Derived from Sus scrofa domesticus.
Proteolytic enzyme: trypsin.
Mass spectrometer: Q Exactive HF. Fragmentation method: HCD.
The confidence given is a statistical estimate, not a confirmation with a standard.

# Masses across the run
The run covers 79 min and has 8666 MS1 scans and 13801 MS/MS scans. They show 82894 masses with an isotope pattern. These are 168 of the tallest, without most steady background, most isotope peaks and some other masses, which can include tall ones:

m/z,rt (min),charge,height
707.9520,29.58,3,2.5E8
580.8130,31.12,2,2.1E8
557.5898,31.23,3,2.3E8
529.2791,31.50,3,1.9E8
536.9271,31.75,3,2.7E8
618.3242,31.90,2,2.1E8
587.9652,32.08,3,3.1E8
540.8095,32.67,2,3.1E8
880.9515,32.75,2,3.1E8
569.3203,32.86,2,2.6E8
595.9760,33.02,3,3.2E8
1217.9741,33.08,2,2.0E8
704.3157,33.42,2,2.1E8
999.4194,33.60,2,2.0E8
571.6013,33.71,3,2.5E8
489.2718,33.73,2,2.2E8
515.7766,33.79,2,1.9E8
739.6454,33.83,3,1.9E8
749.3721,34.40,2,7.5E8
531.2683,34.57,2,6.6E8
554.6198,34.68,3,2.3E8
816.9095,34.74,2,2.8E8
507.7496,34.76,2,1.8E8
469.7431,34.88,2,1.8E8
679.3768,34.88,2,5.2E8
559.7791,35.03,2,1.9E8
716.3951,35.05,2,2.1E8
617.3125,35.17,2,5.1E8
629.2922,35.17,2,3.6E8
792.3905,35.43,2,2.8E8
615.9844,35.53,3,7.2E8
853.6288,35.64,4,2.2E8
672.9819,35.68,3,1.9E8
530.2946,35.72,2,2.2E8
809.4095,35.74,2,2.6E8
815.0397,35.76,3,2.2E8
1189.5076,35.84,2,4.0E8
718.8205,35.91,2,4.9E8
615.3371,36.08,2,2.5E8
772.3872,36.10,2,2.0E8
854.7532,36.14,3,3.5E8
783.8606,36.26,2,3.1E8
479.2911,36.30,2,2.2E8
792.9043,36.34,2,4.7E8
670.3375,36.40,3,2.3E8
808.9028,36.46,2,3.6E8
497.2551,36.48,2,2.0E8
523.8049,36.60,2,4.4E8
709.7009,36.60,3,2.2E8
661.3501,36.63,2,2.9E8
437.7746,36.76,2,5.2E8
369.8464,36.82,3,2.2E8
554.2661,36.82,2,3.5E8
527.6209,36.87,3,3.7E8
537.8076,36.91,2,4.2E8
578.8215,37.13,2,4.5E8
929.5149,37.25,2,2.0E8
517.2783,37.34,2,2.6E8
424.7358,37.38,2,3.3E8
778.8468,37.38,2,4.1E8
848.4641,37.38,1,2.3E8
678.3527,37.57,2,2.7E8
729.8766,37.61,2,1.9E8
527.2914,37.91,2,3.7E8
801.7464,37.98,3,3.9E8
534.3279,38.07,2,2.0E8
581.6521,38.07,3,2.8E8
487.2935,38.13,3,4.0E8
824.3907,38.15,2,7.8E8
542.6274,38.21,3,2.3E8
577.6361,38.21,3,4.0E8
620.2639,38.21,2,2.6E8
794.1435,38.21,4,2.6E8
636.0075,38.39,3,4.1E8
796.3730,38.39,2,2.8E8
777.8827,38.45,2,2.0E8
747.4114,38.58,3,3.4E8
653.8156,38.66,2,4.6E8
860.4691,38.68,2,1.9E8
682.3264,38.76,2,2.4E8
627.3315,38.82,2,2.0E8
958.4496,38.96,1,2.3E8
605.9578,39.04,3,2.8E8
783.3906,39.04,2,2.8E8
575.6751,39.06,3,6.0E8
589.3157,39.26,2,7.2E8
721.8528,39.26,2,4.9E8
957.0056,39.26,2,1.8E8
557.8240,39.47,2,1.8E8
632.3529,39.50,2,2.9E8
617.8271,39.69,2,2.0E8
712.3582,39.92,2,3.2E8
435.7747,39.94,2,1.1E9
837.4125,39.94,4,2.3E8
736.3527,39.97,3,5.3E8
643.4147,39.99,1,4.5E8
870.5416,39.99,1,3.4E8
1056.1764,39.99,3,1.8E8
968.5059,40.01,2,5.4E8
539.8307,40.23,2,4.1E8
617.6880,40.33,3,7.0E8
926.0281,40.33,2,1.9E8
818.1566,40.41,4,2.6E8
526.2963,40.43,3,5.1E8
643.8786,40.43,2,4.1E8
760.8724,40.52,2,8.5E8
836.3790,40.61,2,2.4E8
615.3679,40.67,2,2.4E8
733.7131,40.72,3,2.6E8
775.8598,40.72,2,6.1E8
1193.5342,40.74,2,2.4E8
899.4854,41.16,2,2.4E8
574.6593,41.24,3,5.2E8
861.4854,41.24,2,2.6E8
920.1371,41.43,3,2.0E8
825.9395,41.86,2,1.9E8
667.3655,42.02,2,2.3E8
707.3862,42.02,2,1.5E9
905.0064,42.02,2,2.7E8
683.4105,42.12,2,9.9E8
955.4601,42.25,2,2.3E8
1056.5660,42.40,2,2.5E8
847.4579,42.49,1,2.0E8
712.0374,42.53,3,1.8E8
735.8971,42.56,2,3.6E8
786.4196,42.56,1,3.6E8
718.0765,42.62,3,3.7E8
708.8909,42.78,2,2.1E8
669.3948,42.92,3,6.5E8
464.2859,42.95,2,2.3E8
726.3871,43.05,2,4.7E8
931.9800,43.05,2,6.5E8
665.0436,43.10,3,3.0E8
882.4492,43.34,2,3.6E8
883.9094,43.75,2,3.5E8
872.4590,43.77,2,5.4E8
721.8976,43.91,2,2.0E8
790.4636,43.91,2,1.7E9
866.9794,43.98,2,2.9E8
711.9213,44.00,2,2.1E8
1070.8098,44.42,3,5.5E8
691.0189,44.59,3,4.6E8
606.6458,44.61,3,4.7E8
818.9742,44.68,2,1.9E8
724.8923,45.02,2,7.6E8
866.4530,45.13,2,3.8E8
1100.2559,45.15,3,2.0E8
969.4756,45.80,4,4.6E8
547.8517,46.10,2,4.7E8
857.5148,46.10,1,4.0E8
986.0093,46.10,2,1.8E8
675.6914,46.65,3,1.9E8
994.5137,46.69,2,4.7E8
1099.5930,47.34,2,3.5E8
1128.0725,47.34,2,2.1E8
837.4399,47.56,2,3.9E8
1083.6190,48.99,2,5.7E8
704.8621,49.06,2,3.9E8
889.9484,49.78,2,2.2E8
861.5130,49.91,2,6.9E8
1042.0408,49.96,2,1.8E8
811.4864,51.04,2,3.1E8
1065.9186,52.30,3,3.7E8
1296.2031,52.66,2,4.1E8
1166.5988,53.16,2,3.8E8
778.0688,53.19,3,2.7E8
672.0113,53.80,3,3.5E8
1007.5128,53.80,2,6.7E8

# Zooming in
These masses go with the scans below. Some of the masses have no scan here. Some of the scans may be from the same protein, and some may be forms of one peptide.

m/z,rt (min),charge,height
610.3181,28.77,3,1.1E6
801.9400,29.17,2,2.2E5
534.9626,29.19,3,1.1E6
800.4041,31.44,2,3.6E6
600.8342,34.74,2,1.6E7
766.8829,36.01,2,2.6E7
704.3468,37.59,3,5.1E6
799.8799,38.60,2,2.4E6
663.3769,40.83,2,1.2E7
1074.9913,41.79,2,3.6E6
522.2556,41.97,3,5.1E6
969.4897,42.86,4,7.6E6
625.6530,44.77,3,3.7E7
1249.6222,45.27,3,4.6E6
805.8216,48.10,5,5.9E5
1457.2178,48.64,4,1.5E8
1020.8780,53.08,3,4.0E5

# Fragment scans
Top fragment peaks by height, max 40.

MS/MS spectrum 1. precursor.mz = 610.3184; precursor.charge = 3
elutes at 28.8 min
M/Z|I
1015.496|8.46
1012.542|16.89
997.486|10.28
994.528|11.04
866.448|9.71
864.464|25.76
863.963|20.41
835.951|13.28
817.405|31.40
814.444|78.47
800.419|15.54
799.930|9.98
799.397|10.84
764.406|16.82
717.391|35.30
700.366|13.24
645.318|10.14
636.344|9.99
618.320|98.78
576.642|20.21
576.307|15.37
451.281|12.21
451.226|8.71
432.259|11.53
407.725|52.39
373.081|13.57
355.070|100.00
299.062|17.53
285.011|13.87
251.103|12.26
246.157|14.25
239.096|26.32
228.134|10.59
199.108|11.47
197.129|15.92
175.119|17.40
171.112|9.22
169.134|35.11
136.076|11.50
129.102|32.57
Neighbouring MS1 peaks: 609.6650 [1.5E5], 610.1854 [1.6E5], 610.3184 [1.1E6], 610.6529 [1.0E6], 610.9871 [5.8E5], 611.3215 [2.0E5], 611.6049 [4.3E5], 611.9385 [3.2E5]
Explained peaks:
618.320,y6
814.444,y8
407.725,y8++
717.391,y7
169.134,int PV-CO
817.405,b8
864.464,y17++
175.119,y1
1012.542,y10
197.129,int PV
700.366,y7-NH3
432.259,y4
199.108,int PT
994.528,y10-H2O
799.397,b8-H2O
997.486,b10-H2O
645.318,b6
171.112,int AV
1015.496,b10
Leading candidate: TKESQATAPTPVGEAVSR (0.90)
From: Calpastatin (CAST, P12675)

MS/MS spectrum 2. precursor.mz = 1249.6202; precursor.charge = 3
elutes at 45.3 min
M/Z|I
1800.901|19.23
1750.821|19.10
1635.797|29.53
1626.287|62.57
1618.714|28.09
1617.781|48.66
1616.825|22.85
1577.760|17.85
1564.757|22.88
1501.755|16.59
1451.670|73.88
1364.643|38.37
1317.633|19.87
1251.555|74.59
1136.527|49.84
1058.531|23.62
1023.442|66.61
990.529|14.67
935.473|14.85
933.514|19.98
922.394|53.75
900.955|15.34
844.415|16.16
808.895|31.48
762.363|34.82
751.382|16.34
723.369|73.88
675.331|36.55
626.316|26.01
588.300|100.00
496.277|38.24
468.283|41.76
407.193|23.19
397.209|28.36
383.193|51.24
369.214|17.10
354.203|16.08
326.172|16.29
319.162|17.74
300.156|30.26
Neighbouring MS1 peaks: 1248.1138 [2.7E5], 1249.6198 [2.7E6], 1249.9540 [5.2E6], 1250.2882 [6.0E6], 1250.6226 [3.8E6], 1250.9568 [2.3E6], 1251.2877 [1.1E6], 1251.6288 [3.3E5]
Explained peaks:
588.300,y6
1251.555,y12
1451.670,y14
1023.442,y10
1626.287,y32++
922.394,y9
383.193,int LGPD
1136.527,y11
1617.781,y16-H2O
468.283,a5
1364.643,y13
496.277,b5
675.331,y7
762.363,y8
300.156,b3
1635.797,y16
397.209,b4
626.316,int PPDTSK
407.193,int PPPD
1564.757,y15
1750.821,y17
1577.760,y31++
319.162,y3
369.214,a4
Leading candidate: EGIPVPPPDTSKPLGPDDAIDALSLDLTC[Carbamidomethyl]SSPTADGK (0.99)
From: Calpastatin (CAST, P12675)

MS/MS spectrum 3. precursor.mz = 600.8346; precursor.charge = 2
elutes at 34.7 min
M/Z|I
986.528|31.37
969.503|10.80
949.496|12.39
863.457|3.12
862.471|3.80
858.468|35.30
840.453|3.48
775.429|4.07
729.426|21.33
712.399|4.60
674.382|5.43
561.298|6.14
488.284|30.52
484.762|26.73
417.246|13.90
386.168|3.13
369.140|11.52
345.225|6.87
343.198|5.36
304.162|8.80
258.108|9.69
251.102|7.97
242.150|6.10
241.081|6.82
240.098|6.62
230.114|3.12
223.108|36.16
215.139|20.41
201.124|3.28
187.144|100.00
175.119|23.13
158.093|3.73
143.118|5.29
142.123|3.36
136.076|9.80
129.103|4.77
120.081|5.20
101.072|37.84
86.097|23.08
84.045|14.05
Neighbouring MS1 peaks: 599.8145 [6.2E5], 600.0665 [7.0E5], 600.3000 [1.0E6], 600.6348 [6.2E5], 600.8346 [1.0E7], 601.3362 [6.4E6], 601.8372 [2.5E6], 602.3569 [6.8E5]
Explained peaks:
187.144,a2
101.072,immonium Q
858.468,y7
986.528,y8
488.284,y4
484.762,y8-H2O++
175.119,y1
86.097,immonium L/I
729.426,y6
215.139,b2
84.045,immonium E-H2O
417.246,y3
969.503,y8-NH3
258.108,int QE
304.162,y2
240.098,int QE-H2O
242.150,int LQ
343.198,b3
712.399,y6-NH3
158.093,y1-NH3
840.453,y7-H2O
386.168,int QEQ
230.114,int QE-CO
Leading candidate: TLQEQLALER (0.99)
From: LIM domain 7 (A0A4X1V6M2)
Probably co-isolated: SYSSTLTDLGR (2+, m/z 600.30): b2 251.102, y3 345.225, y5 561.298, y6 674.382, y7 775.429, y9 949.496

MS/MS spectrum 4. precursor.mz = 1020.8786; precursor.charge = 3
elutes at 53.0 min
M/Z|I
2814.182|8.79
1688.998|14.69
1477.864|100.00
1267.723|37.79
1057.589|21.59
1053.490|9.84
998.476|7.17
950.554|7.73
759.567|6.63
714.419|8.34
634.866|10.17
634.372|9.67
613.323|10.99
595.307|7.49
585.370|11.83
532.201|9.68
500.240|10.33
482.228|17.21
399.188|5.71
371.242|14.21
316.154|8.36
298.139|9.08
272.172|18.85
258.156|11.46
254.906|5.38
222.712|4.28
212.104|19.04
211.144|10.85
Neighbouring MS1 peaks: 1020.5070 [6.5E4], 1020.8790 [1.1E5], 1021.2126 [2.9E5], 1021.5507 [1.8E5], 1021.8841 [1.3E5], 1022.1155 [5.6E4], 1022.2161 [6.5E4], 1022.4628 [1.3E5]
Explained peaks:
1477.864,y13
1267.723,y11
1057.589,y9
212.104,int PN
272.172,y2
371.242,y3
585.370,y5
613.323,b6-H2O
211.144,int PL
500.240,b5-H2O
634.372,y11++
298.139,b3-H2O
316.154,b3
714.419,y6
399.188,b4-H2O
Leading candidate: DSLTTIDSSNQPNPLPLPLTEIETLVPR (0.90)
From: Pericentriolar material 1 protein C-terminal domain-containing protein (PCM1, A0A8D0U6K3)

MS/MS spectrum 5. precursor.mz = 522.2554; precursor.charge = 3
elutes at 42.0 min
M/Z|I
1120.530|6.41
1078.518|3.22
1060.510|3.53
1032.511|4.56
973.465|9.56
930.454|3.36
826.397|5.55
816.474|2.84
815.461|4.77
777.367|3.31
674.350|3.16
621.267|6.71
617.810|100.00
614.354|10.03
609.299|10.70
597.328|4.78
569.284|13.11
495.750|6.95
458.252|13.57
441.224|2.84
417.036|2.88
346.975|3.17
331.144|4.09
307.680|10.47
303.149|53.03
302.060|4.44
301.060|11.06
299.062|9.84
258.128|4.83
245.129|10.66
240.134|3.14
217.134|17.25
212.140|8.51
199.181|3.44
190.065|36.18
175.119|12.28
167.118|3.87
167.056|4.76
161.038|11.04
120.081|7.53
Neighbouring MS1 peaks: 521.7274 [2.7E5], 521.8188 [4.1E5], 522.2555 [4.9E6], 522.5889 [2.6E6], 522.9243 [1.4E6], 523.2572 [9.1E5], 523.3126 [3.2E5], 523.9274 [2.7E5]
Explained peaks:
617.810,y11++
303.149,a3
190.065,a2
175.119,y1
609.299,y11-NH3++
331.144,b3
674.350,y12++
Leading candidate: C[Carbamidomethyl]GLTGHRAANSQHR (0.60); alternatively other (0.40)
From: Formiminotransferase N-terminal subdomain domain-containing protein (A0A8D0QCC2), if the peptide is right

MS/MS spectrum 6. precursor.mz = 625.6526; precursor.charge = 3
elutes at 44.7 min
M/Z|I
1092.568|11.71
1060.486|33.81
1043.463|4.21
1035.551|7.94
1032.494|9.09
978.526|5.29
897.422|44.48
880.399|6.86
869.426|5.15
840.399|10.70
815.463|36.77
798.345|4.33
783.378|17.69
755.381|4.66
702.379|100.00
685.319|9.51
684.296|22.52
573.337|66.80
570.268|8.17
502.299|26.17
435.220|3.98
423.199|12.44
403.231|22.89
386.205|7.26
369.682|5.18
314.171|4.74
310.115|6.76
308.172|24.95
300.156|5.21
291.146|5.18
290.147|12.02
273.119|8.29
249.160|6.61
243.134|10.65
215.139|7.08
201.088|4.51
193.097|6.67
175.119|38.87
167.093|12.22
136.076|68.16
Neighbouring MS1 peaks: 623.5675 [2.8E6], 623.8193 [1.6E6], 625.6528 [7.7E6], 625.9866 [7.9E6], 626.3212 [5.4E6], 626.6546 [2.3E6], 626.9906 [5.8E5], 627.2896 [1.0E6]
Explained peaks:
702.379,y6
573.337,y5
175.119,y1
815.463,y7
Leading candidate: SVFSSADSAAHLETSPLR (0.60); alternatively other (0.40)
From: AP-1 complex subunit mu-2 (A0A8D0PZR3), if the peptide is right

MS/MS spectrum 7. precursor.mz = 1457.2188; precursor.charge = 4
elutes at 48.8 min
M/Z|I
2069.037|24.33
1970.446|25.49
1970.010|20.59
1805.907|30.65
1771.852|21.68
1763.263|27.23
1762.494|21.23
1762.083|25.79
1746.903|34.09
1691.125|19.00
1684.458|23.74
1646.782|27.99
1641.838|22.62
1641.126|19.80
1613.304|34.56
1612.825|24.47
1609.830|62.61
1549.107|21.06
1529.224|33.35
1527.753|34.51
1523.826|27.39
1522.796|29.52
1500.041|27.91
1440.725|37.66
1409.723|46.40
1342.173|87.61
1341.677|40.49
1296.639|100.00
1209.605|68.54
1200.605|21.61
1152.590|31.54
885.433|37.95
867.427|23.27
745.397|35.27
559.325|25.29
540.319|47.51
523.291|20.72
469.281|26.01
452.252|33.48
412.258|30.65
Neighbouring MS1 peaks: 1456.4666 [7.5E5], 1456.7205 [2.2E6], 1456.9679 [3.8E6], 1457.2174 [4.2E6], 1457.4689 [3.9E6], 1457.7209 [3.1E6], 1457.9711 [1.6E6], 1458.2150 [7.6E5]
Explained peaks: no assignments
Leading candidate: no confident match

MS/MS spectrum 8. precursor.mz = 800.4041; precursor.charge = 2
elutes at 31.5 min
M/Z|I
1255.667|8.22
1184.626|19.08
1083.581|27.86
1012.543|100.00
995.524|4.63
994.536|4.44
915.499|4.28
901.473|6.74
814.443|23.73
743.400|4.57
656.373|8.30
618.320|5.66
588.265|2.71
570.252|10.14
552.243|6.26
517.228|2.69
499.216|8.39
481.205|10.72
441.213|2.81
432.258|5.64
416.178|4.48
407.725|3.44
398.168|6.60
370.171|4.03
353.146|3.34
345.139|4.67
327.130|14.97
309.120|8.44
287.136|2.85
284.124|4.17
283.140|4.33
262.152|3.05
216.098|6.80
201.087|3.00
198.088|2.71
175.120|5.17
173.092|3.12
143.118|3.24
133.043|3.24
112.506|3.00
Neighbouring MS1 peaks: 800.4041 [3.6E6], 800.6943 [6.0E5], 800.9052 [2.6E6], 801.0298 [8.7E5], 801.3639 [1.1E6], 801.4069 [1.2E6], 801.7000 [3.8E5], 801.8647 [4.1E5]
Relative to scan 1, the neutral mass is about 229.14 Da lighter. Shared peaks include that scan's y1, y4, y6, y8, y8++ and y10. Shifted by that mass: that scan's b6 to 416.178 (b4 here), b8 to 588.265 (b6 here).
Explained peaks:
1012.543,y10
1083.581,y11
814.443,y8
1184.626,y12
327.130,b3-H2O
570.252,b6-H2O
499.216,b5-H2O
1255.667,y13
216.098,int SQ
398.168,b4-H2O
618.320,y6
432.258,y4
175.120,y1
345.139,b3
995.524,y10-NH3
416.178,b4
994.536,y10-H2O
915.499,y9
407.725,y8++
173.092,int AT
262.152,y2
201.087,int EA
287.136,int SQA
588.265,b6
198.088,int SQ-H2O
517.228,b5
Leading candidate: ESQATAPTPVGEAVSR (0.99)
From: Calpastatin (CAST, P12675)

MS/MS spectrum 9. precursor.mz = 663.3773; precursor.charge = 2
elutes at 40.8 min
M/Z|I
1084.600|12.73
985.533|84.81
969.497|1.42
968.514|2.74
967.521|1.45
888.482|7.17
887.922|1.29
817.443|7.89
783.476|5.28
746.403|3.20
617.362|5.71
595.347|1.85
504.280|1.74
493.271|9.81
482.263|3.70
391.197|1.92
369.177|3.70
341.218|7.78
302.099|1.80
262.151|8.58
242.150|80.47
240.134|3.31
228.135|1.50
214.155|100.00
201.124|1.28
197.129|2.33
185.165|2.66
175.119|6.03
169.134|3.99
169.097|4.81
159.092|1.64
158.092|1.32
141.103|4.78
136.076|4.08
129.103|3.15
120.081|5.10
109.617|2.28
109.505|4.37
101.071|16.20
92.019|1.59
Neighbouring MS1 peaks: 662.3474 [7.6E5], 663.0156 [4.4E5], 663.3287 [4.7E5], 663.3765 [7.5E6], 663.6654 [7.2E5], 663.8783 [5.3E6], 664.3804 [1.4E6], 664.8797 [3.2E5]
Explained peaks:
214.155,a2
985.533,y8
242.150,b2
101.071,a1
1084.600,y9
493.271,y8++
341.218,b3
888.482,y7
169.134,int VP-CO
129.103,y1-H2O
968.514,y8-NH3
197.129,int VP
159.092,immonium W
Leading candidate: QLVPGWKLC[Carbamidomethyl]PK (0.85); alternatively other (0.15)
From: ADP ribosylation factor like GTPase 14 effector protein (ARL14EP, A0A287A2Y6)

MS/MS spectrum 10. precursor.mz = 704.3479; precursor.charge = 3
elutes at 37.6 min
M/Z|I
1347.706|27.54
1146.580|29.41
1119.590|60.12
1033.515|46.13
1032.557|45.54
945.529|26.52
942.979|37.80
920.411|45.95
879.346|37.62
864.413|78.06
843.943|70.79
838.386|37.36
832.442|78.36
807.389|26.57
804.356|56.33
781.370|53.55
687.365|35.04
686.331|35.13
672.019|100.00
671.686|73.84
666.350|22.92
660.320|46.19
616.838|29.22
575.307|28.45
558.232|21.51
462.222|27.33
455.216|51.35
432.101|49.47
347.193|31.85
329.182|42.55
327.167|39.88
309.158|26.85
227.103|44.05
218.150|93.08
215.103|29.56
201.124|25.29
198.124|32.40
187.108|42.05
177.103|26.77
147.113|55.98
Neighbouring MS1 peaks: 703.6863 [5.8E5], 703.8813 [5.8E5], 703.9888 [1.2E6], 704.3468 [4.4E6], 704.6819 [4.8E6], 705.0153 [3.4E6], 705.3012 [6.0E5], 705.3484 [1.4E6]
Explained peaks:
672.019,p-H3PO4+++ isotope
218.150,y2
832.442,y7
671.686,p-H3PO4+++
843.943,y15++
1119.590,y10
147.113,y1
781.370,b7-H3PO4
455.216,int PELD
1032.557,y9
227.103,int EP
329.182,y3-H2O
327.167,b3-H3PO4
942.979,y17-H3PO4++
879.346,b7
686.331,y6-H2O
198.124,b2-H3PO4
347.193,y3
616.838,y11++
575.307,y5
1347.706,y12
462.222,y4
945.529,y8
201.124,y2-NH3
666.350,b6-H3PO4
Leading candidate: KS[Phospho]EPELDLSSIKEIDEAK (0.98)
From: Calpastatin (CAST, P12675)

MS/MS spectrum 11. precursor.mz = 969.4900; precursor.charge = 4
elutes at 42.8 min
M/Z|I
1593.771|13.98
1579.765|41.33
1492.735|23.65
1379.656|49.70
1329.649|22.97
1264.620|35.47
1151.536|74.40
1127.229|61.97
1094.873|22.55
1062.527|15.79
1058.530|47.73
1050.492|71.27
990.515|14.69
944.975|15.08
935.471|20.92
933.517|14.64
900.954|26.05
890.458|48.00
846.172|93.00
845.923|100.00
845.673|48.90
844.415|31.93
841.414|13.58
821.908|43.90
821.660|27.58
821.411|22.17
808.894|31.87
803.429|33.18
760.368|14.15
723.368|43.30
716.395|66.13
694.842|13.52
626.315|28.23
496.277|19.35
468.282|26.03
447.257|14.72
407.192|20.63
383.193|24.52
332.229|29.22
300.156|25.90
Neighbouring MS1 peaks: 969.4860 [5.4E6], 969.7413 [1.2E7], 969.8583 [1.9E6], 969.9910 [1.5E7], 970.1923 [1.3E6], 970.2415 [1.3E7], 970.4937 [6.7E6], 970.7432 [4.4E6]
Compared with scan 2, the neutral mass is about 128.09 Da heavier. The peaks in common include scan 2's b3 and b5. Shifted by that mass: that scan's y3 to 447.257 (y4 here), y6 to 716.395 (y7 here), y7 to 803.429 (y8 here), y8 to 890.458 (y9 here), y9 to 1050.492 (y10 here).
Explained peaks:
1151.536,y11
1050.492,y10
716.395,y7
1127.229,y33+++
1379.656,y13
890.458,y9
1579.765,y15
1264.620,y12
803.429,y8
332.229,y3
626.315,int PPDTSK
468.282,a5
300.156,b3
383.193,int LGPD
1492.735,y14
1094.873,y32+++
407.192,int PPPD
496.277,b5
1062.527,y31+++
447.257,y4
Leading candidate: EGIPVPPPDTSKPLGPDDAIDALSLDLTC[Carbamidomethyl]SSPTADGKK (0.90)
From: Calpastatin (CAST, P12675)

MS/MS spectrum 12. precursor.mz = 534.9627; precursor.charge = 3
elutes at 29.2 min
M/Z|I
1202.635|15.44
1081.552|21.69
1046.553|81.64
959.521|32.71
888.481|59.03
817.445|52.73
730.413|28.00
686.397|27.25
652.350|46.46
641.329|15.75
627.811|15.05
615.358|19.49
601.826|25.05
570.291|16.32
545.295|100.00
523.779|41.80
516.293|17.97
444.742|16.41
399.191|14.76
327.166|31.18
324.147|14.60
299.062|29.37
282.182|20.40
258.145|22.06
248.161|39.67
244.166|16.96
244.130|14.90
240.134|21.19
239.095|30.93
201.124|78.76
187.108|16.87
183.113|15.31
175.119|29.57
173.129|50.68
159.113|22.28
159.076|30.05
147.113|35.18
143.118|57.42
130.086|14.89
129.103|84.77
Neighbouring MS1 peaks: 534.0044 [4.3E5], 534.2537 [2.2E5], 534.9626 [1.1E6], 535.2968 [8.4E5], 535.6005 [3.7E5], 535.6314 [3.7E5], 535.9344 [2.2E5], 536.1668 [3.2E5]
Explained peaks:
545.295,y5
129.103,y1-H2O
1046.553,y11
201.124,b2
888.481,y9
817.445,y8
173.129,a2
652.350,y14++
523.779,y11++
248.161,y2
147.113,y1
959.521,y10
159.076,int TG
730.413,y7
601.826,y13++
159.113,int SV-CO
258.145,int VTG
240.134,int VTG-H2O
282.182,b3-H2O
187.108,int SV
444.742,y9++
1202.635,y13
183.113,b2-H2O
244.130,int GVS
130.086,y1-NH3
399.191,int PAET
Leading candidate: LSVTGVSAASGKPAETK (0.99)
From: Calpastatin (CAST, P12675)

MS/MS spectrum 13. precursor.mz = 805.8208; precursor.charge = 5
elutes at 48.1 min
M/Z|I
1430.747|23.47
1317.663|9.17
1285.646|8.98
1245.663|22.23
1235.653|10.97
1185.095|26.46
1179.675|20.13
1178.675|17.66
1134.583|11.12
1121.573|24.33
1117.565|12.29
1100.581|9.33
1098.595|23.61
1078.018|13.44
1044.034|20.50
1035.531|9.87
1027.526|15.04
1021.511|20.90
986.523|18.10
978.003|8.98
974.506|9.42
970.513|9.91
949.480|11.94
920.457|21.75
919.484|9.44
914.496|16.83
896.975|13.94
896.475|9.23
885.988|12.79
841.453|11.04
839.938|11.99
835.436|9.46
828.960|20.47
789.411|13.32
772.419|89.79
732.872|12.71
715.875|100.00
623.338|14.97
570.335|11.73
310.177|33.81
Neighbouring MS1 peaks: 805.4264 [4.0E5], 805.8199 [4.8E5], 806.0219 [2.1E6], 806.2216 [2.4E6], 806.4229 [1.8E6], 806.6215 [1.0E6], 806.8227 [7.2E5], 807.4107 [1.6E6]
Explained peaks:
715.875,b13++
772.419,b14++
1430.747,b13
828.960,b15++
570.335,b5
1134.583,y19++
919.484,b17-NH3++
Leading candidate: DINKVADDLLFEGLLTPEGTQIQQE[Carbamidomethyl]LNARWGSLQR (0.15); alternatively DINKVADDLLFEGLLTPE[Carbamidomethyl]GTQIQQELNARWGSLQR (0.15); alternatively other (0.70)
The fragments leave the site open.
From: Spectrin alpha chain, erythrocytic 1 (SPTA1, A0A8D1I5R7), if the peptide is right

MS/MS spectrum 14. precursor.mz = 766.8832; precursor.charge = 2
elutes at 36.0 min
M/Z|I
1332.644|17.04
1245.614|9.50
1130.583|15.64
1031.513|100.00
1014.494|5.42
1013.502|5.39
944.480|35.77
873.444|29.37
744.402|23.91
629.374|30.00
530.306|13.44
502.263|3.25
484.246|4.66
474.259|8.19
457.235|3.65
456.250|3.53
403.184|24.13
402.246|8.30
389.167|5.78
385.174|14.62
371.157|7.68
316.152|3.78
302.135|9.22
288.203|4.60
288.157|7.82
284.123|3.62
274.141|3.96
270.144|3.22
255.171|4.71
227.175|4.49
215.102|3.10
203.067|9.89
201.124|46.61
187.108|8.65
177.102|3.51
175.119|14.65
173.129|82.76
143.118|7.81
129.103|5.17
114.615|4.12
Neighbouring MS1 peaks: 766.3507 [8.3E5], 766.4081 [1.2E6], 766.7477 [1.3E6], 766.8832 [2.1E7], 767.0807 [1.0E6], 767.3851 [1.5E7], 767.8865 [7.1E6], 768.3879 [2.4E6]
Explained peaks:
1031.513,y9
173.129,a2
201.124,b2
944.480,y8
629.374,y5
873.444,y7
403.184,b4
744.402,y6
1332.644,y12
1130.583,y10
175.119,y1
385.174,b4-H2O
530.306,y4
203.067,int SD
1245.614,y11
302.135,int SDV
187.108,int VS
402.246,y3
288.157,b3
389.167,int SDVS
1014.494,y9-NH3
1013.502,y9-H2O
484.246,b5-H2O
288.203,y2
316.152,int LSD
284.123,int SDV-H2O
270.144,b3-H2O
215.102,int DV
Leading candidate: SLSDVSAEDVQNLR (0.99)
From: LIM domain 7 (A0A4X1V6M2)

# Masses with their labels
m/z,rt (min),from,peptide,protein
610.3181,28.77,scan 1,TKESQATAPTPVGEAVSR,CAST
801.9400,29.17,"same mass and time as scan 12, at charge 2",LSVTGVSAASGKPAETK,CAST
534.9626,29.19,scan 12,LSVTGVSAASGKPAETK,CAST
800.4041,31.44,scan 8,ESQATAPTPVGEAVSR,CAST
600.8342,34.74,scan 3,TLQEQLALER,LIM domain 7 (A0A4X1V6M2)
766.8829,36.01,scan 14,SLSDVSAEDVQNLR,LIM domain 7 (A0A4X1V6M2)
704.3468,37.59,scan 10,KS[Phospho]EPELDLSSIKEIDEAK,CAST
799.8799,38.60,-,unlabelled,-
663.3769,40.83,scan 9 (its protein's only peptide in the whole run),QLVPGWKLC[Carbamidomethyl]PK,ARL14EP (rests on one peptide)
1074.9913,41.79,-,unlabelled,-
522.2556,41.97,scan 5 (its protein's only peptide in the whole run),C[Carbamidomethyl]GLTGHRAANSQHR (uncertain),"Formiminotransferase N-terminal subdomain domain-containing protein (A0A8D0QCC2), if the peptide is right (rests on one peptide)"
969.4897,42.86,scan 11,EGIPVPPPDTSKPLGPDDAIDALSLDLTC[Carbamidomethyl]SSPTADGKK,CAST
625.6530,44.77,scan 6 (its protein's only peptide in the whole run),SVFSSADSAAHLETSPLR (uncertain),"AP-1 complex subunit mu-2 (A0A8D0PZR3), if the peptide is right (rests on one peptide)"
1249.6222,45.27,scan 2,EGIPVPPPDTSKPLGPDDAIDALSLDLTC[Carbamidomethyl]SSPTADGK,CAST
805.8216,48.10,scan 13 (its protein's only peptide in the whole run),DINKVADDLLFEGLLTPEGTQIQQE[Carbamidomethyl]LNARWGSLQR (only a guess),"SPTA1, if the peptide is right (rests on one peptide)"
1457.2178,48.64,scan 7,unlabelled,-
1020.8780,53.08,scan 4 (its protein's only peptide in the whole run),DSLTTIDSSNQPNPLPLPLTEIETLVPR,PCM1 (rests on one peptide)

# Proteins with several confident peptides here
- Scans 1, 2, 8, 10, 11 and 12: 6 peptides of Calpastatin (CAST, P12675). These scans cover residues 113-129, 214-251, 305-322 and 395-412 of its 713 residues.
- Scans 3 and 14: 2 peptides of LIM domain 7 (A0A4X1V6M2). These scans cover residues 315-328 and 944-953 of its 1287 residues.